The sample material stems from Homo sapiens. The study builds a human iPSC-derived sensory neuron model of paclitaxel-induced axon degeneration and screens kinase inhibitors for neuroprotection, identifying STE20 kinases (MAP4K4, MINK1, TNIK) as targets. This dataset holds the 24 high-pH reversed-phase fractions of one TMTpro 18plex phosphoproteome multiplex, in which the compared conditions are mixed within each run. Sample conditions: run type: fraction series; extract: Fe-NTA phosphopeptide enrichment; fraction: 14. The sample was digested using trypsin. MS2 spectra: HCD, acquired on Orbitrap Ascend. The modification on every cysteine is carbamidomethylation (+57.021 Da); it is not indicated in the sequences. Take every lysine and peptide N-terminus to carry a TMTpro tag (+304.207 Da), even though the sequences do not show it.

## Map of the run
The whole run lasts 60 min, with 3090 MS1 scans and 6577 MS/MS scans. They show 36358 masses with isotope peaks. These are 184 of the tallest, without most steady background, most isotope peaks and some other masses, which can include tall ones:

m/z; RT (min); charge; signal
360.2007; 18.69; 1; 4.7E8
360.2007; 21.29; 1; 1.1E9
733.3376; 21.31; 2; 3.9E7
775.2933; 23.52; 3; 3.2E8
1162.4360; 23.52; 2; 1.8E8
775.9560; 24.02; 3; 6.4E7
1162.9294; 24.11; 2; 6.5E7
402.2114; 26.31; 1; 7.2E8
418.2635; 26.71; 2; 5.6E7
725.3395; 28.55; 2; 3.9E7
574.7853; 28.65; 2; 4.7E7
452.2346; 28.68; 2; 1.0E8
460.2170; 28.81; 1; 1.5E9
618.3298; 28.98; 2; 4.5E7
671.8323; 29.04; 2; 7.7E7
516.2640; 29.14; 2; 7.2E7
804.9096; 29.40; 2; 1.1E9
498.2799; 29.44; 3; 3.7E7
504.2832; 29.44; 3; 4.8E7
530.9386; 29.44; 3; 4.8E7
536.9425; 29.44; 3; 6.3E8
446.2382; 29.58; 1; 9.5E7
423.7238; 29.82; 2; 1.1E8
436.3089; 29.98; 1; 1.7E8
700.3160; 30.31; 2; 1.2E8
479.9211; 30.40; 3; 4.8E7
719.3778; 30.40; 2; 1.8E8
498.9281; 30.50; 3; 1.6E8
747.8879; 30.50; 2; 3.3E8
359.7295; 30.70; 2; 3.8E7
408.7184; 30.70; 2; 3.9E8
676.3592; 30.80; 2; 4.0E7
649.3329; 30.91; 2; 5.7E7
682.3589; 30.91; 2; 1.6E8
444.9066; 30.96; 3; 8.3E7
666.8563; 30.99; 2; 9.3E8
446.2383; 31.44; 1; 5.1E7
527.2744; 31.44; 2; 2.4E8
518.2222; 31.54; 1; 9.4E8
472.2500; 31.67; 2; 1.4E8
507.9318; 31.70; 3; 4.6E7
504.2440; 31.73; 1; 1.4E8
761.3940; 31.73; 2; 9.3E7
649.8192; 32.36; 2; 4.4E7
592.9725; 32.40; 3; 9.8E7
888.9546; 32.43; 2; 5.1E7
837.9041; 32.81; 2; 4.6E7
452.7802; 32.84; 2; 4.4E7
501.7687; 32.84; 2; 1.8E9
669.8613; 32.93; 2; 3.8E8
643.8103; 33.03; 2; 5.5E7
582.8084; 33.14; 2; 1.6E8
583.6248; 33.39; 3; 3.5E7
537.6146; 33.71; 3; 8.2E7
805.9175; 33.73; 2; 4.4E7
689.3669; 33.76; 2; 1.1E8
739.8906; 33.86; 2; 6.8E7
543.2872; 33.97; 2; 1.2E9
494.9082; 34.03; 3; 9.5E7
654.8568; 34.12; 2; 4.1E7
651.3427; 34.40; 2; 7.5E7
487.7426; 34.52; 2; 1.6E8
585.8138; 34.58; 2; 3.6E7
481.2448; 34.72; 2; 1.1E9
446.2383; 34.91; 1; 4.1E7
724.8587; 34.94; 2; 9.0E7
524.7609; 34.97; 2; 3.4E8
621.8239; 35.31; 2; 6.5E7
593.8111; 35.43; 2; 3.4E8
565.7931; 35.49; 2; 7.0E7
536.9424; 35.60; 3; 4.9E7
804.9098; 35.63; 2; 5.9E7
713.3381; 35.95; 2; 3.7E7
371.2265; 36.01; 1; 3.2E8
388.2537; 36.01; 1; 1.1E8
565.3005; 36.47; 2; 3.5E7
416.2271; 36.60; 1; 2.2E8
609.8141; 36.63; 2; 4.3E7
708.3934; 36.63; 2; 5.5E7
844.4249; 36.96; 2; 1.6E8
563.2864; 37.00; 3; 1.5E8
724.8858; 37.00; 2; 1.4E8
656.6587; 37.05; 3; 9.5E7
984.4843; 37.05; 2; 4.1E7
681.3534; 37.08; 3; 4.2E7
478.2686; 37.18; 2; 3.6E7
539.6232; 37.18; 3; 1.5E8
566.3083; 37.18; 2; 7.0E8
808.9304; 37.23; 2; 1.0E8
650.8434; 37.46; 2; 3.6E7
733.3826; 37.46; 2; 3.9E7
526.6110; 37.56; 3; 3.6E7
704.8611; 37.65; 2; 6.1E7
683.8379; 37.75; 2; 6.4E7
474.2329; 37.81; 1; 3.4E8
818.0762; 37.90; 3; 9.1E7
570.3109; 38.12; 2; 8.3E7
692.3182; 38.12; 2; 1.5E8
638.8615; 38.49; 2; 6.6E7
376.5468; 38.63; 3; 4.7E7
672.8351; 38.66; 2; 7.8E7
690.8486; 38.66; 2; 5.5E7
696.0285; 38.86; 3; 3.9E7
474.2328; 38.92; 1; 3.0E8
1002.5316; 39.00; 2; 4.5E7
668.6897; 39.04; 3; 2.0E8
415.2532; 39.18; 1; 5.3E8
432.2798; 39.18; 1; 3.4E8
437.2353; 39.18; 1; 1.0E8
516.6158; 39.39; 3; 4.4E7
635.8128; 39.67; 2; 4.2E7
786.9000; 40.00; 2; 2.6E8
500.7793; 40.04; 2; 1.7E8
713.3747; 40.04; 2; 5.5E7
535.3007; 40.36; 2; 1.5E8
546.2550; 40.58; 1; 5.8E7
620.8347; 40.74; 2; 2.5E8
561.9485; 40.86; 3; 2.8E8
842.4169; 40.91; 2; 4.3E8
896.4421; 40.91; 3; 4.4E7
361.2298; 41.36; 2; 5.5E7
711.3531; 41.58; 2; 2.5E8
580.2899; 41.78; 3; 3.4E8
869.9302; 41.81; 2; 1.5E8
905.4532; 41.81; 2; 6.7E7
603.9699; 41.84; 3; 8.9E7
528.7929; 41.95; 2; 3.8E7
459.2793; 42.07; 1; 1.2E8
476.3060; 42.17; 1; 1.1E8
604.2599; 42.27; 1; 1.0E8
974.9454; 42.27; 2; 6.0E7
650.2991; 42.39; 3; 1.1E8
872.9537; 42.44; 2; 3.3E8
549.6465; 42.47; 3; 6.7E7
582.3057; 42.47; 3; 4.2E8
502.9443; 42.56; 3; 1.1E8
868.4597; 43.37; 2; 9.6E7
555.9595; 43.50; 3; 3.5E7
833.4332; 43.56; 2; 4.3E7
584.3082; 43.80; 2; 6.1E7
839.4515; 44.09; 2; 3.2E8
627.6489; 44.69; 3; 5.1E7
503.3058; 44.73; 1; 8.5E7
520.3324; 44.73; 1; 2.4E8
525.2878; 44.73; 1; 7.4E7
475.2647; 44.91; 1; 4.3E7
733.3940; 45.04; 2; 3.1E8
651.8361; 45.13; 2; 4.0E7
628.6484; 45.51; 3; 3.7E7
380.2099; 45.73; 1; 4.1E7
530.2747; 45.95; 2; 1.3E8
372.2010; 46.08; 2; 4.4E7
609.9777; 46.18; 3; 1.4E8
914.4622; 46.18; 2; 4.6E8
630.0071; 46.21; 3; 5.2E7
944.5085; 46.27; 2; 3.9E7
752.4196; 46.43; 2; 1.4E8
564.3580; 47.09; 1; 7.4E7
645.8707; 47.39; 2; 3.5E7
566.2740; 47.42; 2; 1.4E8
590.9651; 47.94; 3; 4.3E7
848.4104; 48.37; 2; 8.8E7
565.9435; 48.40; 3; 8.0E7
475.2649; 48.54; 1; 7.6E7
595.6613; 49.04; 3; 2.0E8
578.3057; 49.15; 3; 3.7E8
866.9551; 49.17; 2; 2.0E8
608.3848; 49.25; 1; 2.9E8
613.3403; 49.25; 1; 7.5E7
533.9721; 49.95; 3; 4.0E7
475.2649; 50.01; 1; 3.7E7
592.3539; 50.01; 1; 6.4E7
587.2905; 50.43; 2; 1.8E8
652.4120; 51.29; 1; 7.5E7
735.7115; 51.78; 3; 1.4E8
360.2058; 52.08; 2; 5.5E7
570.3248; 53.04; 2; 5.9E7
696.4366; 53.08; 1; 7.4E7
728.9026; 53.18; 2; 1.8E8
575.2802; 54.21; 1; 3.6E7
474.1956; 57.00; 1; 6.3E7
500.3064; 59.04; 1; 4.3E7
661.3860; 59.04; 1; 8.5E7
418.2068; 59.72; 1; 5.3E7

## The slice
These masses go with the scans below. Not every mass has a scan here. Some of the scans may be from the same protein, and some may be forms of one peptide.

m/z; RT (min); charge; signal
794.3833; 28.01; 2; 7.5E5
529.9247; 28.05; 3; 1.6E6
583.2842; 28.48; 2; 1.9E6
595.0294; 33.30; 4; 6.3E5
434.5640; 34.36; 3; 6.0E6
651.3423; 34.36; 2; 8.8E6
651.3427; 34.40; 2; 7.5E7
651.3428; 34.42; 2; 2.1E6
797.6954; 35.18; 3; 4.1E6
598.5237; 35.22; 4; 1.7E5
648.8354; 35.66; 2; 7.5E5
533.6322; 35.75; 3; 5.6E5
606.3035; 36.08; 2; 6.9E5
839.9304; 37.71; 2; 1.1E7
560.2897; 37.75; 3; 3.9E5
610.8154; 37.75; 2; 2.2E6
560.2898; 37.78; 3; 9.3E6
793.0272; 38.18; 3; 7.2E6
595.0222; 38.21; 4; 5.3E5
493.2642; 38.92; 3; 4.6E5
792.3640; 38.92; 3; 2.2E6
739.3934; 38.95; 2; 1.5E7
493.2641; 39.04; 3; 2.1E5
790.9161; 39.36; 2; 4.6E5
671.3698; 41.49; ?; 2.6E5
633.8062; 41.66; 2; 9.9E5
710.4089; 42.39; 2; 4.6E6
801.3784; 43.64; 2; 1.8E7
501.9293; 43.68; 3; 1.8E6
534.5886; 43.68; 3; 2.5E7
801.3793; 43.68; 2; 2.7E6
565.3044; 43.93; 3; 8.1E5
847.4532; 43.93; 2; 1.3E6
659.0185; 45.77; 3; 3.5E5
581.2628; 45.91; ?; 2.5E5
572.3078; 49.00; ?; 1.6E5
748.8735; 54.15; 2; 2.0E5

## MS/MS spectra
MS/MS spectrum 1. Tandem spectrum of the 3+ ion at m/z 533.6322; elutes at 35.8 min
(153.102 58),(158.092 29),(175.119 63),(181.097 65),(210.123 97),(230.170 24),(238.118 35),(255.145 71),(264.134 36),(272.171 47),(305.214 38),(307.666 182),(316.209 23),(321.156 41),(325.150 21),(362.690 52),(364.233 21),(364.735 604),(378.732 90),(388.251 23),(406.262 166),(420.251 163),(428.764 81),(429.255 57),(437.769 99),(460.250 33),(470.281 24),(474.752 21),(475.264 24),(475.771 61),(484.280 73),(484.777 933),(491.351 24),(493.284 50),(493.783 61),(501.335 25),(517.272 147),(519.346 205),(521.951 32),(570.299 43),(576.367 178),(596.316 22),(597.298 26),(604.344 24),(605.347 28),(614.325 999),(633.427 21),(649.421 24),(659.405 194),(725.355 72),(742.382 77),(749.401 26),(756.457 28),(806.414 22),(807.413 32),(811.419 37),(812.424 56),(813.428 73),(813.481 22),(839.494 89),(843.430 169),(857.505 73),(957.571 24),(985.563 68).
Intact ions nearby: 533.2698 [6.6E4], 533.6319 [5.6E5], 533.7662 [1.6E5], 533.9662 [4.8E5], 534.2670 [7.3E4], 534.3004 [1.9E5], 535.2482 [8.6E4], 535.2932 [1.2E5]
First choice: TLGT[Dehydrated]PTQPGSTPR - very likely
Source protein: Nucleoporin NUP35 (NUP35, Q8NFH5)
Peak annotations:
| m/z | ion |
|---|---|
| 153.102 | int T[Dehydrated]P-28 |
| 158.092 | y1-17 |
| 175.119 | y1 |
| 181.097 | int T[Dehydrated]P |
| 238.118 | int GT[Dehydrated]P |
| 255.145 | y2-17 |
| 272.171 | y2 |
| 305.214 | cleaved tag |
| 307.666 | y6^2 |
| 362.690 | y7-18^2 |
| 406.262 | b1 |
| 460.250 | y4 |
| 491.351 | a2 |
| 501.335 | b2-18 |
| 517.272 | y5 |
| 519.346 | b2 |
| 576.367 | b3 |
| 596.316 | y6-18 |
| 597.298 | y6-17 |
| 614.325 | y6 |
| 659.405 | b4 |
| 725.355 | y7-17 |
| 742.382 | y7 |
| 756.457 | b5 |
| 839.494 | b6-18 |
| 843.430 | y8 |
| 857.505 | b6 |
| 957.571 | a7 |
| 985.563 | b7 |

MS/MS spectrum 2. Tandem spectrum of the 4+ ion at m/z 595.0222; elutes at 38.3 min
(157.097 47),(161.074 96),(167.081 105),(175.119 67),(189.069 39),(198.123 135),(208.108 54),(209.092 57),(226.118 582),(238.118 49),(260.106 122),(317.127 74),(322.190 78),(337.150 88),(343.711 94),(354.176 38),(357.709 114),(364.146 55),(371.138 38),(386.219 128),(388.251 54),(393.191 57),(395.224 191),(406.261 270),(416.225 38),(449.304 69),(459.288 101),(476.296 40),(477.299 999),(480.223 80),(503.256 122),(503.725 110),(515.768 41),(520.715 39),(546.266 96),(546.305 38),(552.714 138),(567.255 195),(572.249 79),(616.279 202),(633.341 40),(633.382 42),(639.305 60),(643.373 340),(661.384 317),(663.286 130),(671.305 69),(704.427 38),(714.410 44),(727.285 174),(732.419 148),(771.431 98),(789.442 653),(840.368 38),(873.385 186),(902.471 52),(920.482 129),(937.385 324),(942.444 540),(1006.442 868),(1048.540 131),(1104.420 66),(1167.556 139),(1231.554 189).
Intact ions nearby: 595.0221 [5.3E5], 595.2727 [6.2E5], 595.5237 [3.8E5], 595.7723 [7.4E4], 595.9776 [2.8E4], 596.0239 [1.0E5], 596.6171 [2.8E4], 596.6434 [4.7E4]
First choice: TAPSAGMQPQPS[Phospho]LCSSAM[Oxidation]R - near certain
Source protein: Calcium/calmodulin-dependent protein kinase type II subunit gamma (CAMK2G, Q13555)
Peak annotations:
| m/z | ion |
|---|---|
| 161.074 | int GM-28 |
| 175.119 | y1 |
| 189.069 | int GM |
| 198.123 | int QP-28 |
| 226.118 | int QP |
| 260.106 | int MQ |
| 317.127 | int GMQ |
| 354.176 | int QPQ |
| 364.146 | y6^2 |
| 393.191 | y3 |
| 406.261 | b1 |
| 416.225 | y4-64 |
| 449.304 | a2 |
| 459.288 | b2-18 |
| 477.299 | b2 |
| 480.223 | y4 |
| 503.256 | y5-64 |
| 503.725 | y9-98^2 |
| 520.715 | y9-64^2 |
| 552.714 | y9^2 |
| 567.255 | y5 |
| 572.249 | int PSAGMQ |
| 616.279 | y11-98^2 |
| 643.373 | b4-18 |
| 661.384 | b4 |
| 663.286 | y6-64 |
| 704.427 | a5 |
| 714.410 | b5-18 |
| 727.285 | y6 |
| 732.419 | b5 |
| 771.431 | b6-18 |
| 789.442 | b6 |
| 840.368 | y7 |
| 902.471 | b7-18 |
| 920.482 | b7 |
| 1006.442 | y9-98 |
| 1048.540 | b8 |
| 1104.420 | y9 |
| 1231.554 | y11-98 |

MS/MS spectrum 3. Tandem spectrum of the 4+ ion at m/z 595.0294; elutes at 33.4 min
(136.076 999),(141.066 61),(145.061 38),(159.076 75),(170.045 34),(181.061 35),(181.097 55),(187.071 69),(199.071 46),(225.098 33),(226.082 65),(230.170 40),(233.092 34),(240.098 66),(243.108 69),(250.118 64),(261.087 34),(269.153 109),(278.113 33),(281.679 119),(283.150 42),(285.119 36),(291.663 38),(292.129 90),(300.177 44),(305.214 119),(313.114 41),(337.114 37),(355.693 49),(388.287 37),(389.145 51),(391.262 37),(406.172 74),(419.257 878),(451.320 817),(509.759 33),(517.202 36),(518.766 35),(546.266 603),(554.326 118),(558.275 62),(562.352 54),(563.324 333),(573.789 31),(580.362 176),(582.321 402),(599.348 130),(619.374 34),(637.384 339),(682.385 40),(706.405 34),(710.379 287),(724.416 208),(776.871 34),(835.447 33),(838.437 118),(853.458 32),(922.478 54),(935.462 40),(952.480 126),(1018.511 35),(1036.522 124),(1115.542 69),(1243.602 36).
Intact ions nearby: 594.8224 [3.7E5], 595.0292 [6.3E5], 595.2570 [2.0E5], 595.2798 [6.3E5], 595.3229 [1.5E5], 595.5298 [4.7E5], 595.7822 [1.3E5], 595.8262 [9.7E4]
First choice: NYQQNYQNS[Phospho]ESGEK - near certain
Source protein: Y-box-binding protein 1 (YBX1, P67809)
Peak annotations:
| m/z | ion |
|---|---|
| 136.076 | imm(Y) |
| 145.061 | int SG |
| 159.076 | int GE-28 |
| 187.071 | int GE |
| 243.108 | int QN |
| 250.118 | int NY-28 |
| 278.113 | int NY |
| 281.679 | y2-18^2 |
| 292.129 | int YQ |
| 305.214 | cleaved tag |
| 391.262 | a1 |
| 406.172 | int QNY |
| 419.257 | b1 |
| 451.320 | y1 |
| 518.766 | y7-98^2 |
| 554.326 | a2 |
| 562.352 | y2-18 |
| 580.362 | y2 |
| 582.321 | b2 |
| 619.374 | y3-18 |
| 637.384 | y3 |
| 682.385 | a3 |
| 706.405 | y4-18 |
| 710.379 | b3 |
| 724.416 | y4 |
| 835.447 | y5-18 |
| 838.437 | b4 |
| 853.458 | y5 |
| 922.478 | y6-98 |
| 935.462 | b5-17 |
| 952.480 | b5 |
| 1036.522 | y7-98 |
| 1115.542 | b6 |
| 1243.602 | b7 |

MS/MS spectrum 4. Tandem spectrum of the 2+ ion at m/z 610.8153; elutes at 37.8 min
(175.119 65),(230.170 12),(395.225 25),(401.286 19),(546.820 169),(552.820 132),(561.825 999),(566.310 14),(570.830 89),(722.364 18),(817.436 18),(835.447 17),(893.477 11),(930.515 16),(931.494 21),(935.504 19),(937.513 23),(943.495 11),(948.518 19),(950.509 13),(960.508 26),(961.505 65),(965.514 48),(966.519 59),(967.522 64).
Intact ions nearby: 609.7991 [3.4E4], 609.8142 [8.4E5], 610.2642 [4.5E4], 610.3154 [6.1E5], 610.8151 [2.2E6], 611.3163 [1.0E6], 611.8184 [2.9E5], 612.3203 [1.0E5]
First choice: SSSSS[Phospho]LLR - toss-up or SSSS[Phospho]SLLR - toss-up
Source protein: Transmembrane protein 237 (TMEM237, Q96Q45)
Peak annotations (top candidate):
| m/z | ion |
|---|---|
| 175.119 | y1 |
| 401.286 | y3 |
| 561.825 | prec-98^2 |
| 566.310 | b3 |
| 722.364 | b5-98 |
| 835.447 | b6-98 |
| 948.518 | b7-98 |

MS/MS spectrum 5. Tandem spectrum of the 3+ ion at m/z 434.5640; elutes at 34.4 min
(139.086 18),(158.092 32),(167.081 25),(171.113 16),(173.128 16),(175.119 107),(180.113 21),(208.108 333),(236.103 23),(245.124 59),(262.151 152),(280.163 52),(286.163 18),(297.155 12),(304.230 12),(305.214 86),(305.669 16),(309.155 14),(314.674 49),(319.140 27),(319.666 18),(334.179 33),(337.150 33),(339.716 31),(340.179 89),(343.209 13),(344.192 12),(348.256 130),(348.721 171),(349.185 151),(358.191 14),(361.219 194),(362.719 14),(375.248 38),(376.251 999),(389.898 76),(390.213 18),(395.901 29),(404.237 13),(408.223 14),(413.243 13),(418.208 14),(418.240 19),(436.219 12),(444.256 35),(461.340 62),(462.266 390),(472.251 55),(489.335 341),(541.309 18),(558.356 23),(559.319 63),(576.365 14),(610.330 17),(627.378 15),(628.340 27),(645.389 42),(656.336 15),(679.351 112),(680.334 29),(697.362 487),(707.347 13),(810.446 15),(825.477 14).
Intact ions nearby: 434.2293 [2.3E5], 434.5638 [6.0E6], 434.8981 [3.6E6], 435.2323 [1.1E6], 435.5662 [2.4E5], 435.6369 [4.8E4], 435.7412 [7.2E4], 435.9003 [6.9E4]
First choice: AISS[Phospho]PTVSR - near certain
Source protein: Tubulin polymerization-promoting protein (TPPP, O94811)
Peak annotations:
| m/z | ion |
|---|---|
| 158.092 | y1-17 |
| 175.119 | y1 |
| 245.124 | y2-17 |
| 262.151 | y2 |
| 280.163 | y5^2 |
| 305.214 | cleaved tag |
| 314.674 | y6-98^2 |
| 343.209 | y3-18 |
| 344.192 | y3-17 |
| 348.256 | a1 |
| 358.191 | y7-98^2 |
| 361.219 | y3 |
| 376.251 | b1 |
| 444.256 | y4-18 |
| 461.340 | a2 |
| 462.266 | y4 |
| 489.335 | b2 |
| 541.309 | y5-18 |
| 558.356 | b3-18 |
| 559.319 | y5 |
| 576.365 | b3 |
| 628.340 | y6-98 |
| 645.389 | b4-98 |

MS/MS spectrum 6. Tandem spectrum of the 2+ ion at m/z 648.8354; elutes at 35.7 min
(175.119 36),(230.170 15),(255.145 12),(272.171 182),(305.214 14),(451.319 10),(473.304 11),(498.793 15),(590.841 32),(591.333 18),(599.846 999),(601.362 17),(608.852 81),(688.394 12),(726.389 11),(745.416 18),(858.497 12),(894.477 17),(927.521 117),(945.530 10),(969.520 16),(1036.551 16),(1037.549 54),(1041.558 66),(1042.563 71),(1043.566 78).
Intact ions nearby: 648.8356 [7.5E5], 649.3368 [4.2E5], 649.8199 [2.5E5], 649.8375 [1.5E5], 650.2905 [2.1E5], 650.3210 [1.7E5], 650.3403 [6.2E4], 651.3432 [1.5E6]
First choice: PAGASGLS[Phospho]PR - near certain
Source protein: Nuclear factor of activated T-cells, cytoplasmic 2 (NFATC2, Q13469)
Peak annotations:
| m/z | ion |
|---|---|
| 175.119 | y1 |
| 255.145 | y2-17 |
| 272.171 | y2 |
| 305.214 | cleaved tag |
| 473.304 | b2 |
| 599.846 | prec-98^2 |
| 601.362 | b4 |
| 688.394 | b5 |
| 726.389 | y8-98 |
| 745.416 | b6 |
| 858.497 | b7 |
| 927.521 | b8-98 |

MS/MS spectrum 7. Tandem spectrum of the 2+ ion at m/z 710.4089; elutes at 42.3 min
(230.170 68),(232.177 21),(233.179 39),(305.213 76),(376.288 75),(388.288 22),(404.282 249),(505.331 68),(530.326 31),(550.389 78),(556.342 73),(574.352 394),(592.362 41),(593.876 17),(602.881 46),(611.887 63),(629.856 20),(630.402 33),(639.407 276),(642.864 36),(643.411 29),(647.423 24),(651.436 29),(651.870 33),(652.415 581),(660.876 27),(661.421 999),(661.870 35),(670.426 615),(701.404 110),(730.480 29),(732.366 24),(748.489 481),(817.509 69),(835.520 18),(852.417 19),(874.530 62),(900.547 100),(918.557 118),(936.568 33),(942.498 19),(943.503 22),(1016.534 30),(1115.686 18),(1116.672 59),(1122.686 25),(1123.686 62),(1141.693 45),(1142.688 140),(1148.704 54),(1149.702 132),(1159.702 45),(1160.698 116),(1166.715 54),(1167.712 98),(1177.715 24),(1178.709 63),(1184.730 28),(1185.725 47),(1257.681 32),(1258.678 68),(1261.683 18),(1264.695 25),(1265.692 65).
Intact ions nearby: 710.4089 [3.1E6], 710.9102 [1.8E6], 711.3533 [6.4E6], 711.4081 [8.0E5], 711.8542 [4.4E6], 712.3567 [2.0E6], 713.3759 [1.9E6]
First choice: VTS[Phospho]PTKV - near certain
Source protein: Isoform 3 of Caldesmon (CALD1, Q05682-3) (or a close relative)
Peak annotations:
| m/z | ion |
|---|---|
| 305.213 | cleaved tag |
| 376.288 | a1 |
| 404.282 | b1 |
| 505.331 | b2 |
| 550.389 | y2 |
| 574.352 | b3-98 |
| 602.881 | b6-98^2 |
| 642.864 | b6-18^2 |
| 651.436 | y3 |
| 651.870 | b6^2 |
| 661.421 | prec-98^2 |
| 701.404 | prec-18^2 |
| 730.480 | y4-18 |
| 748.489 | y4 |
| 817.509 | y5-98 |
| 852.417 | b5-18 |
| 918.557 | y6-98 |
| 1016.534 | y6 |

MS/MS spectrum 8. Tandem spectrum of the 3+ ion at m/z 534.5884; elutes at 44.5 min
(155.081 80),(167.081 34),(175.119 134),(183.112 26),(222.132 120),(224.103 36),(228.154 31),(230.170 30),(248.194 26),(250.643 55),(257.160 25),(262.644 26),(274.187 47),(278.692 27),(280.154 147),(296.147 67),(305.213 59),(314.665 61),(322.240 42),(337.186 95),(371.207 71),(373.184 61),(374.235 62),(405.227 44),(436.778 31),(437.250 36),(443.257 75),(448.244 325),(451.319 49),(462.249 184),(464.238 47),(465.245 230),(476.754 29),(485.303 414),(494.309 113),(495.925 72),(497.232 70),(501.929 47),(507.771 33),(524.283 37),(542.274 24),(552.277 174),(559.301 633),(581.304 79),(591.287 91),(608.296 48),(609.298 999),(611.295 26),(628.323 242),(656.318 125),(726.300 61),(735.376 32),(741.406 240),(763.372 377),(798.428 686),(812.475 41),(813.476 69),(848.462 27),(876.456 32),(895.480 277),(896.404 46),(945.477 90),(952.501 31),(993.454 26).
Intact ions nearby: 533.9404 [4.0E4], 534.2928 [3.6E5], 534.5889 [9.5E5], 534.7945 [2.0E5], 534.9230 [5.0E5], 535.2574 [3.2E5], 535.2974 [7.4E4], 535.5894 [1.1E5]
First choice: CSGPGLS[Phospho]PGMVR - near certain
Source protein: Filamin-A (FLNA, P21333)
Peak annotations:
| m/z | ion |
|---|---|
| 155.081 | int GP |
| 175.119 | y1 |
| 257.160 | y2-17 |
| 274.187 | y2 |
| 280.154 | y5^2 |
| 305.213 | cleaved tag |
| 314.665 | y6-98^2 |
| 371.207 | y7-98^2 |
| 405.227 | y3 |
| 437.250 | a1 |
| 448.244 | y9-98^2 |
| 462.249 | y4 |
| 465.245 | b1 |
| 476.754 | y10-98^2 |
| 497.232 | y9^2 |
| 501.929 | prec-98^3 |
| 524.283 | a2 |
| 542.274 | y5-17 |
| 552.277 | b2 |
| 559.301 | y5 |
| 581.304 | a3 |
| 591.287 | b3-18 |
| 609.298 | b3 |
| 628.323 | y6-98 |
| 726.300 | y6 |
| 735.376 | a5 |
| 741.406 | y7-98 |
| 763.372 | b5 |
| 798.428 | y8-98 |
| 848.462 | a6 |
| 876.456 | b6 |
| 895.480 | y9-98 |
| 896.404 | y8 |
| 945.477 | b7-98 |
| 952.501 | y10-98 |
| 993.454 | y9 |

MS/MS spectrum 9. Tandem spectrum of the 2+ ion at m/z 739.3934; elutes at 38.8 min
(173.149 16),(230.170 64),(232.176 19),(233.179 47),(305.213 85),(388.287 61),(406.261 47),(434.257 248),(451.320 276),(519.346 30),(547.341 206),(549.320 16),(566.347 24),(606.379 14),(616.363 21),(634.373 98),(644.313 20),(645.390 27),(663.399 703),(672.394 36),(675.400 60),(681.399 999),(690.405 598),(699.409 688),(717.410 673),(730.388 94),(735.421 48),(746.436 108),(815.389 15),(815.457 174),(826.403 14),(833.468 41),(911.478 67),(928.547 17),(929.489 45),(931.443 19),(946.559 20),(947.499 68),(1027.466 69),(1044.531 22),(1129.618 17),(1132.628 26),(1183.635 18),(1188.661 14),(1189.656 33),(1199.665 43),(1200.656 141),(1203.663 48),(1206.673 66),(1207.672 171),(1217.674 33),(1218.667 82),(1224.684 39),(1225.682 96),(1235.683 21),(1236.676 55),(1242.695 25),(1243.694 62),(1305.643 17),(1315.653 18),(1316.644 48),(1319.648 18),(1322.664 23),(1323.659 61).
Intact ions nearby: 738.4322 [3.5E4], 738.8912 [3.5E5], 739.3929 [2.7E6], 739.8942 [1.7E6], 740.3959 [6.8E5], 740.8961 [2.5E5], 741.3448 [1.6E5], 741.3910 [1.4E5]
First choice: ELST[Phospho]PDK - near certain
Source protein: Pleckstrin homology domain-containing family A member 6 (PLEKHA6, Q9Y2H5)
Peak annotations:
| m/z | ion |
|---|---|
| 305.213 | cleaved tag |
| 406.261 | a1 |
| 434.257 | b1 |
| 451.320 | y1 |
| 519.346 | a2 |
| 547.341 | b2 |
| 549.320 | y2-17 |
| 566.347 | y2 |
| 606.379 | a3 |
| 616.363 | b3-18 |
| 634.373 | b3 |
| 645.390 | y3-18 |
| 663.399 | y3 |
| 690.405 | prec-98^2 |
| 717.410 | b4-98 |
| 730.388 | prec-18^2 |
| 746.436 | y4-98 |
| 815.389 | b4 |
| 826.403 | y4-18 |
| 833.468 | y5-98 |
| 929.489 | b6-98 |
| 931.443 | y5 |
| 946.559 | y6-98 |
| 1027.466 | b6 |
| 1044.531 | y6 |

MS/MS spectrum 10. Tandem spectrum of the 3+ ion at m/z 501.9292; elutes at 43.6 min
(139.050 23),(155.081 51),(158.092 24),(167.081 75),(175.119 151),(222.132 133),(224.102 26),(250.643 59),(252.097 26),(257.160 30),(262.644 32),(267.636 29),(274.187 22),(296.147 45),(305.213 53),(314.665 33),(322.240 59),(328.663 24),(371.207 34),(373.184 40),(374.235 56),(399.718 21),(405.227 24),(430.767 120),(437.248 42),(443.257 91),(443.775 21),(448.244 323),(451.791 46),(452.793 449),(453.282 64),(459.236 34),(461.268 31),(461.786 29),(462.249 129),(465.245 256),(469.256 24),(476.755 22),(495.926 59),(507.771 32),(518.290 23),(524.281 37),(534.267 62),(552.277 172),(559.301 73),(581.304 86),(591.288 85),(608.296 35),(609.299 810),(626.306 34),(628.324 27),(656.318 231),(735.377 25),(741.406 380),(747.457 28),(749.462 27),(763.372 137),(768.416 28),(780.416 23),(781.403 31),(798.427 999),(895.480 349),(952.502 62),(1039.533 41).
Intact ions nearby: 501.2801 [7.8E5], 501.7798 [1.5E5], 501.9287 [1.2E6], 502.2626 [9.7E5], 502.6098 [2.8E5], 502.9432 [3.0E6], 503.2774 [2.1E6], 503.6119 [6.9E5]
Against scan 8, this peptide measures about 97.98 Da lighter. Recurring here: scan 8's b2, b3, b5, y1, y2, y3, y4 and y5. Moved by the same mass, divided by the ion's charge: that scan's y6 to 628.324, y8 to 798.427, y9 to 895.480, y9^2 to 448.244.
First choice: CSGPGLS[Dehydrated]PGMVR - very likely
Source protein: Filamin-A (FLNA, P21333)
Peak annotations:
| m/z | ion |
|---|---|
| 155.081 | int GP |
| 158.092 | y1-17 |
| 167.081 | int S[Dehydrated]P |
| 175.119 | y1 |
| 224.102 | int S[Dehydrated]PG |
| 257.160 | y2-17 |
| 274.187 | y2 |
| 305.213 | cleaved tag |
| 314.665 | y6^2 |
| 371.207 | y7^2 |
| 399.718 | y8^2 |
| 405.227 | y3 |
| 437.248 | a1 |
| 448.244 | y9^2 |
| 462.249 | y4 |
| 465.245 | b1 |
| 476.755 | y10^2 |
| 495.926 | prec-18^3 |
| 524.281 | a2 |
| 534.267 | b2-18 |
| 552.277 | b2 |
| 559.301 | y5 |
| 581.304 | a3 |
| 591.288 | b3-18 |
| 609.299 | b3 |
| 628.324 | y6 |
| 735.377 | a5 |
| 741.406 | y7 |
| 763.372 | b5 |
| 780.416 | y8-18 |
| 781.403 | y8-17 |
| 798.427 | y8 |
| 895.480 | y9 |
| 952.502 | y10 |
| 1039.533 | y11 |

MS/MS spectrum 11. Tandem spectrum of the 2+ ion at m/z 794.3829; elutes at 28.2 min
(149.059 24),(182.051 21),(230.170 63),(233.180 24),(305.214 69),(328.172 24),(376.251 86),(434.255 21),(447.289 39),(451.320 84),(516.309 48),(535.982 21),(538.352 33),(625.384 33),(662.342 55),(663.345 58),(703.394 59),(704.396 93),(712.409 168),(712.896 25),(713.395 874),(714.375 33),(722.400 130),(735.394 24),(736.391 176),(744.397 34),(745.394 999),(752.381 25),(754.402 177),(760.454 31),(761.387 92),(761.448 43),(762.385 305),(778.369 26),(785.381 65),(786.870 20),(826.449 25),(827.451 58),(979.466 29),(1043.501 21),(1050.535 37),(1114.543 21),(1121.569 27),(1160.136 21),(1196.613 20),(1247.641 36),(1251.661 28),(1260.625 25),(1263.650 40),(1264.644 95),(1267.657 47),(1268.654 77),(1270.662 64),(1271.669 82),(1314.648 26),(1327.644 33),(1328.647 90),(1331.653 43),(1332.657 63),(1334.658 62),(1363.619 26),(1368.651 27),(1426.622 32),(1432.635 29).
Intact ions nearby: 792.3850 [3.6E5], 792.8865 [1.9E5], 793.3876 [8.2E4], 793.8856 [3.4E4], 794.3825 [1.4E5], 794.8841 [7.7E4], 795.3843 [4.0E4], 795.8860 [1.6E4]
First choice: AAS[Phospho]M[Oxidation]DSSSK - near certain
Source protein: Forkhead box protein O4 (FOXO4, P98177)
Peak annotations:
| m/z | ion |
|---|---|
| 305.214 | cleaved tag |
| 376.251 | b1 |
| 447.289 | b2 |
| 451.320 | y1 |
| 516.309 | b3-98 |
| 538.352 | y2 |
| 625.384 | y3 |
| 663.345 | b4-98 |
| 745.394 | prec-98^2 |
| 762.385 | prec-64^2 |
| 778.369 | b5-98 |
| 785.381 | prec-18^2 |
| 827.451 | y5 |
| 1043.501 | y7-98 |
| 1114.543 | y8-98 |

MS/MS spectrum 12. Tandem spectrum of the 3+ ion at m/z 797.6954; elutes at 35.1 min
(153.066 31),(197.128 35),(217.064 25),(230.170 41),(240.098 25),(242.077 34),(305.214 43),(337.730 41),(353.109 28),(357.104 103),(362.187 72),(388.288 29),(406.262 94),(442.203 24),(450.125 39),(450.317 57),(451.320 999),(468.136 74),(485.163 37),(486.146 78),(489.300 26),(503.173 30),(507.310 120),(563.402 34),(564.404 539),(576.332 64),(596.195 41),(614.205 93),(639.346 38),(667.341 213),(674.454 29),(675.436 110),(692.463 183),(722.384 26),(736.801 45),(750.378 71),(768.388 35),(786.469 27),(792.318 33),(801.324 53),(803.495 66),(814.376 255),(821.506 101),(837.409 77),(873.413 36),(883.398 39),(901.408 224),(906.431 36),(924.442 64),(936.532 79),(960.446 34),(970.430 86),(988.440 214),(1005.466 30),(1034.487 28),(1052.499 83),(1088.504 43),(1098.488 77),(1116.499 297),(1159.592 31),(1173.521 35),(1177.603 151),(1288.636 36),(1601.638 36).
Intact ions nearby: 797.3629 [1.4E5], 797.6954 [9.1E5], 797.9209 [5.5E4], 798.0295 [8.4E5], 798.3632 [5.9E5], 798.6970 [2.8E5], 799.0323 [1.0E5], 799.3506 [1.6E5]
First choice: TTCM[Oxidation]SSQGS[Phospho]DDEQIK - near certain
Source protein: Septin-10 (SEPTIN10, Q9P0V9)
Peak annotations:
| m/z | ion |
|---|---|
| 305.214 | cleaved tag |
| 406.262 | b1 |
| 451.320 | y1 |
| 489.300 | b2-18 |
| 507.310 | b2 |
| 564.404 | y2 |
| 639.346 | a3 |
| 667.341 | b3 |
| 674.454 | y3-18 |
| 675.436 | y3-17 |
| 692.463 | y3 |
| 750.378 | b4-64 |
| 803.495 | y4-18 |
| 814.376 | b4 |
| 821.506 | y4 |
| 837.409 | b5-64 |
| 873.413 | a5 |
| 883.398 | b5-18 |
| 901.408 | b5 |
| 924.442 | b6-64 |
| 936.532 | y5 |
| 960.446 | a6 |
| 970.430 | b6-18 |
| 988.440 | b6 |
| 1052.499 | b7-64 |
| 1088.504 | a7 |
| 1098.488 | b7-18 |
| 1116.499 | b7 |
| 1173.521 | b8 |
| 1177.603 | y8-98 |
| 1601.638 | b12-98 |

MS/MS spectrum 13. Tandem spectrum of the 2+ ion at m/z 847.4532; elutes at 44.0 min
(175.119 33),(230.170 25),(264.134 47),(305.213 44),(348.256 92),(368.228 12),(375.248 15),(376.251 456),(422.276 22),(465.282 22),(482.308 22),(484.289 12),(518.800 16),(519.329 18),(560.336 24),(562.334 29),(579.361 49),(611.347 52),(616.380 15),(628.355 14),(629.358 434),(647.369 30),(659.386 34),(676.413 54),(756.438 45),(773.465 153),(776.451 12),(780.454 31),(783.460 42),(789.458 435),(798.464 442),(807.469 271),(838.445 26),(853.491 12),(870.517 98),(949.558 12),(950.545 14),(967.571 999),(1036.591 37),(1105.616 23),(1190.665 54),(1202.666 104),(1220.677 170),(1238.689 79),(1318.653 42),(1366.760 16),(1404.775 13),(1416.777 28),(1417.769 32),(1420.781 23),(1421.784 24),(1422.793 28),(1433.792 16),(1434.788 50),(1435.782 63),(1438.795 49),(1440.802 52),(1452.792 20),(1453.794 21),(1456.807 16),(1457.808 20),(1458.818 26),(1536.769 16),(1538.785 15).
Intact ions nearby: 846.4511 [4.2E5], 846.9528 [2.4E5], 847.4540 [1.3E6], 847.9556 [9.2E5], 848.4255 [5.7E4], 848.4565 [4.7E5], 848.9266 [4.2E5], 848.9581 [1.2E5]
First choice: APSS[Phospho]PPPPPPPLR - near certain
Source protein: Protein Shroom2 (SHROOM2, Q13796)
Peak annotations:
| m/z | ion |
|---|---|
| 175.119 | y1 |
| 305.213 | cleaved tag |
| 348.256 | a1 |
| 368.228 | y3-17 |
| 376.251 | b1 |
| 465.282 | y4-17 |
| 482.308 | y4 |
| 484.289 | y9^2 |
| 518.800 | y10-98^2 |
| 560.336 | b3 |
| 562.334 | y5-17 |
| 579.361 | y5 |
| 629.358 | b4-98 |
| 659.386 | y6-17 |
| 676.413 | y6 |
| 756.438 | y7-17 |
| 773.465 | y7 |
| 798.464 | prec-98^2 |
| 838.445 | prec-18^2 |
| 853.491 | y8-17 |
| 870.517 | y8 |
| 950.545 | y9-17 |
| 967.571 | y9 |
| 1036.591 | y10-98 |
| 1220.677 | y12-98 |
| 1318.653 | y12 |

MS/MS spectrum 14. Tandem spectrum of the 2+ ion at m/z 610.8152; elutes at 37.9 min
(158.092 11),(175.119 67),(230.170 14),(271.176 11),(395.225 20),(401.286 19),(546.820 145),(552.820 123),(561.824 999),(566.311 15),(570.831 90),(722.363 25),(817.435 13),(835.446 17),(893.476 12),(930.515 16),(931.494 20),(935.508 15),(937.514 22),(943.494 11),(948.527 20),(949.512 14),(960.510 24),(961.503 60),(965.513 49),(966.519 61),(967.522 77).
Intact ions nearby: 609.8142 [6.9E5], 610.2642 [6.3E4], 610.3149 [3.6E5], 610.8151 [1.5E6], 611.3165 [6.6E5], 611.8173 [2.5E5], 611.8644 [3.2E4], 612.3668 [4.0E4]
First choice: SSSSS[Phospho]LLR - toss-up or SSSS[Phospho]SLLR - toss-up
Source protein: Transmembrane protein 237 (TMEM237, Q96Q45)
Peak annotations (top candidate):
| m/z | ion |
|---|---|
| 158.092 | y1-17 |
| 175.119 | y1 |
| 271.176 | y2-17 |
| 401.286 | y3 |
| 561.824 | prec-98^2 |
| 566.311 | b3 |
| 722.363 | b5-98 |
| 835.446 | b6-98 |
| 948.527 | b7-98 |

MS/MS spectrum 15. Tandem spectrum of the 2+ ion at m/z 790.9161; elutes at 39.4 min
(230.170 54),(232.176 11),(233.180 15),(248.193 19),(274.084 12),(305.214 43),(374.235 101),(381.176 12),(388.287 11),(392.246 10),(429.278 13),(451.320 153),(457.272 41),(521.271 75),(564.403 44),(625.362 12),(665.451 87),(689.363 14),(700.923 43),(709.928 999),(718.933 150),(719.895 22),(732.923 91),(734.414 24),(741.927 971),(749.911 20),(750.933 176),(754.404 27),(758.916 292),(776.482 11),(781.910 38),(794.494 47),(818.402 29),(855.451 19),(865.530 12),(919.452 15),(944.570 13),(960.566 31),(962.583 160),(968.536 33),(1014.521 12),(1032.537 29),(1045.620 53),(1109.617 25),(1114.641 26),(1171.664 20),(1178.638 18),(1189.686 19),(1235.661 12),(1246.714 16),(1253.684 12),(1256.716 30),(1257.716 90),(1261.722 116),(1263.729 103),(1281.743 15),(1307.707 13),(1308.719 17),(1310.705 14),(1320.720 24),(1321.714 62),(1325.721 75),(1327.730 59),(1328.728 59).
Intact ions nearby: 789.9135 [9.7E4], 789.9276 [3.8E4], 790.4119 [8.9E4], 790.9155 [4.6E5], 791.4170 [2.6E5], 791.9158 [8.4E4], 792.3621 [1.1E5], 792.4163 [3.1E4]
First choice: S[Phospho]M[Oxidation]PAETIK - near certain
Source protein: Protein bicaudal C homolog 1 (BICC1, Q9H694)
Peak annotations:
| m/z | ion |
|---|---|
| 305.214 | cleaved tag |
| 451.320 | y1 |
| 521.271 | b2-98 |
| 564.403 | y2 |
| 665.451 | y3 |
| 689.363 | b4-98 |
| 741.927 | prec-98^2 |
| 758.916 | prec-64^2 |
| 776.482 | y4-18 |
| 781.910 | prec-18^2 |
| 794.494 | y4 |
| 818.402 | b5-98 |
| 865.530 | y5 |
| 919.452 | b6-98 |
| 944.570 | y6-18 |
| 962.583 | y6 |
| 1032.537 | b7-98 |
| 1045.620 | y7-64 |
| 1109.617 | y7 |

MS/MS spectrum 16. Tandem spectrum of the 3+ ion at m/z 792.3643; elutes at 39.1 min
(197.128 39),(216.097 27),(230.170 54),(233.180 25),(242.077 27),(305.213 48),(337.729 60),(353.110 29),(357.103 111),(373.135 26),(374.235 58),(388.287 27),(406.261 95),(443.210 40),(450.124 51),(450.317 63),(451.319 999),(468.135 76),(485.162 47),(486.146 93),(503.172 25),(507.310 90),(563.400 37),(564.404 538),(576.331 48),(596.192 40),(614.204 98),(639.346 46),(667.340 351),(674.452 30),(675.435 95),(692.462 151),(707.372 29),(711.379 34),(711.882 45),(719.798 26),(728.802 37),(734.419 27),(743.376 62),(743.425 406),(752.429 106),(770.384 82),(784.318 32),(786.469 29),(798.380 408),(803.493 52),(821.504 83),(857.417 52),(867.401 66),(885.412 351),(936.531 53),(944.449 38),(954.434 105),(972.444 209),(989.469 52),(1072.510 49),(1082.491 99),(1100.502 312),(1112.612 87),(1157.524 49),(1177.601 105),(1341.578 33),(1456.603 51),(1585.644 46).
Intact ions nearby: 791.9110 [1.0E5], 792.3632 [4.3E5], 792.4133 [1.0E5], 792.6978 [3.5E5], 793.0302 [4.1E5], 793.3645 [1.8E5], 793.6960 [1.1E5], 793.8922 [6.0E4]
Relative to scan 12, this peptide measures about 15.99 Da lighter. Shared peaks include that scan's b1, b2, b3, y1, y2, y3, y4 and y5. Moved by the same mass: scan 12's b4 to 798.380, b5 to 885.412, b6 to 972.444, b7 to 1100.502, b8 to 1157.524.
First choice: TTCMSSQGS[Phospho]DDEQIK - near certain
Source protein: Septin-10 (SEPTIN10, Q9P0V9)
Peak annotations:
| m/z | ion |
|---|---|
| 216.097 | int SQ |
| 305.213 | cleaved tag |
| 373.135 | int DEQ |
| 406.261 | b1 |
| 451.319 | y1 |
| 507.310 | b2 |
| 564.404 | y2 |
| 639.346 | a3 |
| 667.340 | b3 |
| 674.452 | y3-18 |
| 675.435 | y3-17 |
| 692.462 | y3 |
| 770.384 | a4 |
| 798.380 | b4 |
| 803.493 | y4-18 |
| 821.504 | y4 |
| 857.417 | a5 |
| 867.401 | b5-18 |
| 885.412 | b5 |
| 936.531 | y5 |
| 944.449 | a6 |
| 954.434 | b6-18 |
| 972.444 | b6 |
| 1072.510 | a7 |
| 1082.491 | b7-18 |
| 1100.502 | b7 |
| 1157.524 | b8 |
| 1177.601 | y8-98 |
| 1341.578 | b10-98 |
| 1456.603 | b11-98 |
| 1585.644 | b12-98 |

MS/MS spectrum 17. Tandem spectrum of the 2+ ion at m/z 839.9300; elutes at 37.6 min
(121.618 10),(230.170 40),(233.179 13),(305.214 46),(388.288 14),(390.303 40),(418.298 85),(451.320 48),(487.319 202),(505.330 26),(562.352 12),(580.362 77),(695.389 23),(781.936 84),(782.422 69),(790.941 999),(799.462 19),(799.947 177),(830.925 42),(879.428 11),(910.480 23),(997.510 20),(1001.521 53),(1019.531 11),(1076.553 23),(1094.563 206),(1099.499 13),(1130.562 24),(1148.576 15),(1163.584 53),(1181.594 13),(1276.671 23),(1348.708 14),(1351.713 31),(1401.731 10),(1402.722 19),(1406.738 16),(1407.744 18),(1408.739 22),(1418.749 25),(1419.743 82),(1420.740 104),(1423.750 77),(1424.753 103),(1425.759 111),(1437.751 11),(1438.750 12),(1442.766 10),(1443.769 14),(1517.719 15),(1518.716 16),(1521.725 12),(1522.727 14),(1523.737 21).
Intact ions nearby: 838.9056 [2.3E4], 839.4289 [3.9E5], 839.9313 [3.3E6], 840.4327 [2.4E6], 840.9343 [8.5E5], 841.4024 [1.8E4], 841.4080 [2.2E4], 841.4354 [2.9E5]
First choice: IS[Phospho]PSQSDEK - near certain
Source protein: Zinc finger protein 521 (ZNF521, Q96K83)
Peak annotations:
| m/z | ion |
|---|---|
| 305.214 | cleaved tag |
| 390.303 | a1 |
| 418.298 | b1 |
| 451.320 | y1 |
| 487.319 | b2-98 |
| 562.352 | y2-18 |
| 580.362 | y2 |
| 695.389 | y3 |
| 782.422 | y4 |
| 790.941 | prec-98^2 |
| 799.462 | b5-98 |
| 830.925 | prec-18^2 |
| 879.428 | b5-18 |
| 910.480 | y5 |
| 997.510 | y6 |
| 1001.521 | b7-98 |
| 1076.553 | y7-18 |
| 1094.563 | y7 |
| 1099.499 | b7 |
| 1130.562 | b8-98 |
| 1163.584 | y8-98 |

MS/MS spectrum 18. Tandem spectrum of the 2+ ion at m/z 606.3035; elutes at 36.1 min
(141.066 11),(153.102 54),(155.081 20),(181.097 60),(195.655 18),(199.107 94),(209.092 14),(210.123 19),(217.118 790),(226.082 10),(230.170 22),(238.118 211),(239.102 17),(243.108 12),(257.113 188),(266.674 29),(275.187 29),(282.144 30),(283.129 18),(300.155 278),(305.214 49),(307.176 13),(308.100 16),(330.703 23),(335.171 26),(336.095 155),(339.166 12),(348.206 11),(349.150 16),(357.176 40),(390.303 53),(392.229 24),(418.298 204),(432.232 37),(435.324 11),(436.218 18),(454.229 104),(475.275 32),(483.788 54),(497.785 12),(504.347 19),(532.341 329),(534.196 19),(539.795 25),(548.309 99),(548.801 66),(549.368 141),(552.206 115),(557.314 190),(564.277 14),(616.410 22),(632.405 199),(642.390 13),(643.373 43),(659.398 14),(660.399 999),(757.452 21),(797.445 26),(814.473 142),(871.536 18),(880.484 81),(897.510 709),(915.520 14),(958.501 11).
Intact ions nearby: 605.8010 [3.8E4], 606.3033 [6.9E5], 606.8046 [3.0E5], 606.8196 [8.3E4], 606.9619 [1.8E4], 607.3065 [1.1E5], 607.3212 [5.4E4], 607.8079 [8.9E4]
First choice: LNQPGT[Phospho]PT - near certain
Source protein: Dual specificity mitogen-activated protein kinase kinase 2 (MAP2K2, P36507)
Peak annotations:
| m/z | ion |
|---|---|
| 155.081 | int PG |
| 199.107 | y2-18 |
| 217.118 | y2 |
| 243.108 | int NQ |
| 300.155 | y3-98 |
| 305.214 | cleaved tag |
| 336.095 | int PGT[Phospho] |
| 357.176 | y4-98 |
| 390.303 | a1 |
| 418.298 | b1 |
| 454.229 | y5-98 |
| 504.347 | a2 |
| 532.341 | b2 |
| 534.196 | y5-18 |
| 552.206 | y5 |
| 557.314 | prec-98^2 |
| 632.405 | a3 |
| 642.390 | b3-18 |
| 643.373 | b3-17 |
| 660.399 | b3 |
| 757.452 | b4 |
| 797.445 | b5-17 |
| 814.473 | b5 |
| 897.510 | b6-98 |

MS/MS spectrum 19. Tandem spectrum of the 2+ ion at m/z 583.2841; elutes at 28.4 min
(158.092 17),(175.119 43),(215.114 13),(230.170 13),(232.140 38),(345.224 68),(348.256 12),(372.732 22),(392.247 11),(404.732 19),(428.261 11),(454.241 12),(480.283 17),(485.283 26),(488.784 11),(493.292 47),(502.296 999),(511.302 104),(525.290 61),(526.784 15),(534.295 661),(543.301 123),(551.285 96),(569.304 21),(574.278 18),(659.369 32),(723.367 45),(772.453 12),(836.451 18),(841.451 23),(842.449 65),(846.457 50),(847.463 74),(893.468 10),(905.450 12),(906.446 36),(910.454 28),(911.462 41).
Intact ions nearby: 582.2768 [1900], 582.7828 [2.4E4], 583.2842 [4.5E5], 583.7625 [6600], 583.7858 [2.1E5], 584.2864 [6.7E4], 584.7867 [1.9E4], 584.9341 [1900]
First choice: STM[Oxidation]T[Phospho]LGR - near certain
Source protein: ELKS/Rab6-interacting/CAST family member 1 (ERC1, Q8IUD2)
Peak annotations:
| m/z | ion |
|---|---|
| 158.092 | y1-17 |
| 175.119 | y1 |
| 215.114 | y2-17 |
| 232.140 | y2 |
| 345.224 | y3 |
| 392.247 | b1 |
| 428.261 | y4-98 |
| 493.292 | b2 |
| 534.295 | prec-98^2 |
| 551.285 | prec-64^2 |
| 574.278 | prec-18^2 |
| 723.367 | b4-98 |
| 836.451 | b5-98 |
| 893.468 | b6-98 |

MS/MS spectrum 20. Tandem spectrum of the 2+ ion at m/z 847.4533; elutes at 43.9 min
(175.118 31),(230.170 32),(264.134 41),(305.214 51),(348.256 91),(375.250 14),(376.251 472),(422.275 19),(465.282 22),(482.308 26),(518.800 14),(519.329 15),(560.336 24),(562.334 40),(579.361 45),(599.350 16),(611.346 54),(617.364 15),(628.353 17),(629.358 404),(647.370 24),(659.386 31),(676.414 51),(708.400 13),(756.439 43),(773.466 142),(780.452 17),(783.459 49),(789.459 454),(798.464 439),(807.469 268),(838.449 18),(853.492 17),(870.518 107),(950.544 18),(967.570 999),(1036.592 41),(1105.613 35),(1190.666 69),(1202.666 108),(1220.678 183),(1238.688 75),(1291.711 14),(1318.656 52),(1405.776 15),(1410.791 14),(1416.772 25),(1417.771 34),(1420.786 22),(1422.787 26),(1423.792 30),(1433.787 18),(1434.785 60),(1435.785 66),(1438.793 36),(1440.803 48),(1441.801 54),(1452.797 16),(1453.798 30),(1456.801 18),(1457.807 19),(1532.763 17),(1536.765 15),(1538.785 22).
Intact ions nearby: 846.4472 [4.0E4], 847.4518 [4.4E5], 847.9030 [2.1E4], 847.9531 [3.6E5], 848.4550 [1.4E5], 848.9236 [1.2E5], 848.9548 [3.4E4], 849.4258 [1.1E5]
Same precursor as scan 13 and at about the same time. Shared peaks include scan 13's y1, y4, y5, y6, y7, y8, y9 and y12.
First choice: APSS[Phospho]PPPPPPPLR - near certain
Source protein: Protein Shroom2 (SHROOM2, Q13796)
Peak annotations:
| m/z | ion |
|---|---|
| 175.118 | y1 |
| 305.214 | cleaved tag |
| 348.256 | a1 |
| 376.251 | b1 |
| 465.282 | y4-17 |
| 482.308 | y4 |
| 518.800 | y10-98^2 |
| 560.336 | b3 |
| 562.334 | y5-17 |
| 579.361 | y5 |
| 599.350 | int PPPPPL |
| 629.358 | b4-98 |
| 659.386 | y6-17 |
| 676.414 | y6 |
| 756.439 | y7-17 |
| 773.466 | y7 |
| 798.464 | prec-98^2 |
| 838.449 | prec-18^2 |
| 853.492 | y8-17 |
| 870.518 | y8 |
| 950.544 | y9-17 |
| 967.570 | y9 |
| 1036.592 | y10-98 |
| 1220.678 | y12-98 |
| 1318.656 | y12 |

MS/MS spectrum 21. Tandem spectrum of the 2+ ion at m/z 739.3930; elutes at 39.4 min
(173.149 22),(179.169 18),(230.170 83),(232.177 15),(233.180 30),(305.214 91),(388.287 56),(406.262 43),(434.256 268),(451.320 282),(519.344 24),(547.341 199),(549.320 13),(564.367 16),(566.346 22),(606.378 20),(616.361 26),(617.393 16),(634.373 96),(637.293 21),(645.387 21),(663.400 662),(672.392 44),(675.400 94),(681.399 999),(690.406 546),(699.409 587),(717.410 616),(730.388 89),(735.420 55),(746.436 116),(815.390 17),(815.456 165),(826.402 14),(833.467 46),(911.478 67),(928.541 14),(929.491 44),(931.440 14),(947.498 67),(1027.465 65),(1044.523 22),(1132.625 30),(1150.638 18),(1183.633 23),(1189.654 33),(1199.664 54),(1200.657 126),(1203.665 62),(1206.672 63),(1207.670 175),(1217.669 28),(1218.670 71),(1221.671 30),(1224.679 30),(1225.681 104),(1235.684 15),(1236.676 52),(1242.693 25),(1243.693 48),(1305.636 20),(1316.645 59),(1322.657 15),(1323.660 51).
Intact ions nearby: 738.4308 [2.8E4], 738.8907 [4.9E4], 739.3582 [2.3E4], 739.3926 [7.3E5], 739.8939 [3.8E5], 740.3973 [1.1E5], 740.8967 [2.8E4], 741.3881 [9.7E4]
Same precursor as scan 9. Shared peaks include that scan's b3, b4, b6, y1, y2, y3, y5 and y6.
First choice: ELST[Phospho]PDK - near certain
Source protein: Pleckstrin homology domain-containing family A member 6 (PLEKHA6, Q9Y2H5)
Peak annotations:
| m/z | ion |
|---|---|
| 305.214 | cleaved tag |
| 406.262 | a1 |
| 434.256 | b1 |
| 451.320 | y1 |
| 519.344 | a2 |
| 547.341 | b2 |
| 549.320 | y2-17 |
| 566.346 | y2 |
| 606.378 | a3 |
| 616.361 | b3-18 |
| 634.373 | b3 |
| 645.387 | y3-18 |
| 663.400 | y3 |
| 690.406 | prec-98^2 |
| 717.410 | b4-98 |
| 730.388 | prec-18^2 |
| 746.436 | y4-98 |
| 815.390 | b4 |
| 826.402 | y4-18 |
| 833.467 | y5-98 |
| 929.491 | b6-98 |
| 931.440 | y5 |
| 1027.465 | b6 |
| 1044.523 | y6 |

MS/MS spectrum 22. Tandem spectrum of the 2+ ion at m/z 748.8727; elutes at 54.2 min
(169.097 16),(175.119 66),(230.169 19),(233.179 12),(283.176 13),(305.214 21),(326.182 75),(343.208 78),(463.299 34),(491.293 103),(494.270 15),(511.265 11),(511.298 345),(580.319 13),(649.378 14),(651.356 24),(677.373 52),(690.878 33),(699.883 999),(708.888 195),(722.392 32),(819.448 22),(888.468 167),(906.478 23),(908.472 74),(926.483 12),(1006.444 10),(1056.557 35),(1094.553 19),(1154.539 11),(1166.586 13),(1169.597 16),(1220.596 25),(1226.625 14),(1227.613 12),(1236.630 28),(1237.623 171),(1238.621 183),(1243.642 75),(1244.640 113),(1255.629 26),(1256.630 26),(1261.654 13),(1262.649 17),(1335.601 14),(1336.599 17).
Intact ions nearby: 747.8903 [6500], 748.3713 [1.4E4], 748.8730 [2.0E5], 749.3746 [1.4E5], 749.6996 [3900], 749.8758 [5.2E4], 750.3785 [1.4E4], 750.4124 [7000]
First choice: WWAAS[Phospho]PAPAR - near certain
Source protein: LEM domain-containing protein 2 (LEMD2, Q8NC56)
Peak annotations:
| m/z | ion |
|---|---|
| 169.097 | int PA |
| 175.119 | y1 |
| 305.214 | cleaved tag |
| 326.182 | y3-17 |
| 343.208 | y3 |
| 463.299 | a1 |
| 491.293 | b1 |
| 494.270 | y5-17 |
| 511.298 | y5 |
| 580.319 | y6-98 |
| 649.378 | a2 |
| 651.356 | y7-98 |
| 677.373 | b2 |
| 699.883 | prec-98^2 |
| 722.392 | y8-98 |
| 819.448 | b4 |
| 888.468 | b5-98 |
| 908.472 | y9-98 |
| 1006.444 | y9 |
| 1056.557 | b7-98 |
| 1154.539 | b7 |

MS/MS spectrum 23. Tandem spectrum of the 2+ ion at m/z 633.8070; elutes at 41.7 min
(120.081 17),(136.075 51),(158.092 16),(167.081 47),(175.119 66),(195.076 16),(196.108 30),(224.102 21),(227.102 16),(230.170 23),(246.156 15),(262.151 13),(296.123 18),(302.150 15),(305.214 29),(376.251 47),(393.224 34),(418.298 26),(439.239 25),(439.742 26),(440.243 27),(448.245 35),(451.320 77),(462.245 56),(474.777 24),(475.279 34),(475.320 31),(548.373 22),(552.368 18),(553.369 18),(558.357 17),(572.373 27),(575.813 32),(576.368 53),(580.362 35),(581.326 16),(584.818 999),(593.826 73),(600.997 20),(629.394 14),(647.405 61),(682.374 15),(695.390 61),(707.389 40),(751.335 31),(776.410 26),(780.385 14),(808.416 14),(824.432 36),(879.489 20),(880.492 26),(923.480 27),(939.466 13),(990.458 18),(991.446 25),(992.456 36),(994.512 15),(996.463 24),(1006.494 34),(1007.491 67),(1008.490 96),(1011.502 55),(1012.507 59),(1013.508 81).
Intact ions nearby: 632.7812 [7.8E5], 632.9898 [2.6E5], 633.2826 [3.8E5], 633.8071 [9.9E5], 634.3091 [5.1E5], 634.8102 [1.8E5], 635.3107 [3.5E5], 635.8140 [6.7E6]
First choice: LSSDS[Phospho]FAR - near certain
Source protein: Bcl-2-like protein 12 (BCL2L12, Q9HB09)
Peak annotations:
| m/z | ion |
|---|---|
| 120.081 | imm(F) |
| 158.092 | y1-17 |
| 175.119 | y1 |
| 246.156 | y2 |
| 305.214 | cleaved tag |
| 393.224 | y3 |
| 418.298 | b1 |
| 462.245 | y4-98 |
| 584.818 | prec-98^2 |
| 707.389 | b4 |
| 751.335 | y7-98 |
| 776.410 | b5-98 |
| 923.480 | b6-98 |
| 994.512 | b7-98 |

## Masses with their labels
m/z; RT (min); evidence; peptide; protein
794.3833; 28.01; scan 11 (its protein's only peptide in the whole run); AAS[Phospho]M[Oxidation]DSSSK; FOXO4 (rests on one peptide)
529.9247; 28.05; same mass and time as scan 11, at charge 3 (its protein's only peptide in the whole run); AAS[Phospho]M[Oxidation]DSSSK; FOXO4 (rests on one peptide)
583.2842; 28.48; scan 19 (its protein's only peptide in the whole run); STM[Oxidation]T[Phospho]LGR; ERC1 (rests on one peptide)
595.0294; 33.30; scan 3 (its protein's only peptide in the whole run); NYQQNYQNS[Phospho]ESGEK; YBX1 (rests on one peptide)
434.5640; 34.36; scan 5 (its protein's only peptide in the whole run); AISS[Phospho]PTVSR; TPPP (rests on one peptide)
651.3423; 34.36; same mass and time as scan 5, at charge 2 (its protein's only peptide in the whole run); AISS[Phospho]PTVSR; TPPP (rests on one peptide)
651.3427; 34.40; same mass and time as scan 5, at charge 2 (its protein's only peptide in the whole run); AISS[Phospho]PTVSR; TPPP (rests on one peptide)
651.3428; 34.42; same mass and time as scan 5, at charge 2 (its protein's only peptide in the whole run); AISS[Phospho]PTVSR; TPPP (rests on one peptide)
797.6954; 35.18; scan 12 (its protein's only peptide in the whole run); TTCM[Oxidation]SSQGS[Phospho]DDEQIK; SEPTIN10 (rests on one peptide)
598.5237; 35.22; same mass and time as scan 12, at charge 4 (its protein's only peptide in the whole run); TTCM[Oxidation]SSQGS[Phospho]DDEQIK; SEPTIN10 (rests on one peptide)
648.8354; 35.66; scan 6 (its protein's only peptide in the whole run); PAGASGLS[Phospho]PR; NFATC2 (rests on one peptide)
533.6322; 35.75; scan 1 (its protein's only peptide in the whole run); TLGT[Dehydrated]PTQPGSTPR; NUP35 (rests on one peptide)
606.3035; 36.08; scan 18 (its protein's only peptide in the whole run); LNQPGT[Phospho]PT; MAP2K2 (rests on one peptide)
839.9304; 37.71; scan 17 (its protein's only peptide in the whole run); IS[Phospho]PSQSDEK; ZNF521 (rests on one peptide)
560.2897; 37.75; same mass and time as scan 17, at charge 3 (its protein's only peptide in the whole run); IS[Phospho]PSQSDEK; ZNF521 (rests on one peptide)
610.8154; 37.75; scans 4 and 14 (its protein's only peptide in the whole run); SSSSS[Phospho]LLR (site uncertain); TMEM237 (rests on one peptide)
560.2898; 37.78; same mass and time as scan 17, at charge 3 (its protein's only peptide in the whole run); IS[Phospho]PSQSDEK; ZNF521 (rests on one peptide)
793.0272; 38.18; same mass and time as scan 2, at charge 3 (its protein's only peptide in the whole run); TAPSAGMQPQPS[Phospho]LCSSAM[Oxidation]R; CAMK2G (rests on one peptide)
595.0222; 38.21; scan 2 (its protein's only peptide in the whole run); TAPSAGMQPQPS[Phospho]LCSSAM[Oxidation]R; CAMK2G (rests on one peptide)
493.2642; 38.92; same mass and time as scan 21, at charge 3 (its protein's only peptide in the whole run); ELST[Phospho]PDK; PLEKHA6 (rests on one peptide)
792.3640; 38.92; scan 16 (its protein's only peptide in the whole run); TTCMSSQGS[Phospho]DDEQIK; SEPTIN10 (rests on one peptide)
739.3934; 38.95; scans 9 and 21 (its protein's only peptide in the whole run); ELST[Phospho]PDK; PLEKHA6 (rests on one peptide)
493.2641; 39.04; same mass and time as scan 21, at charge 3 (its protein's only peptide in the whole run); ELST[Phospho]PDK; PLEKHA6 (rests on one peptide)
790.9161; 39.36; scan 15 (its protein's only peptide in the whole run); S[Phospho]M[Oxidation]PAETIK; BICC1 (rests on one peptide)
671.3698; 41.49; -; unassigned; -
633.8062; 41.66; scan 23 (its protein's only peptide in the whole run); LSSDS[Phospho]FAR; BCL2L12 (rests on one peptide)
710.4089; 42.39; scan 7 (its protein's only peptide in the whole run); VTS[Phospho]PTKV; CALD1 (or a close relative) (rests on one peptide)
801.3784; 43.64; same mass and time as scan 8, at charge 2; CSGPGLS[Phospho]PGMVR; FLNA
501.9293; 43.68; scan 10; CSGPGLS[Dehydrated]PGMVR; FLNA
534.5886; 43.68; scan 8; CSGPGLS[Phospho]PGMVR; FLNA
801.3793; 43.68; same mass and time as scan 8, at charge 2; CSGPGLS[Phospho]PGMVR; FLNA
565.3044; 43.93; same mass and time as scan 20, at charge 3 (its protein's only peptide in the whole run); APSS[Phospho]PPPPPPPLR; SHROOM2 (rests on one peptide)
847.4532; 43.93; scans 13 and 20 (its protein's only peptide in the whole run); APSS[Phospho]PPPPPPPLR; SHROOM2 (rests on one peptide)
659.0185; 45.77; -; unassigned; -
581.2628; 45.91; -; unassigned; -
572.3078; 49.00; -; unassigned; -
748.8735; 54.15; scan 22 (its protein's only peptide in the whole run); WWAAS[Phospho]PAPAR; LEMD2 (rests on one peptide)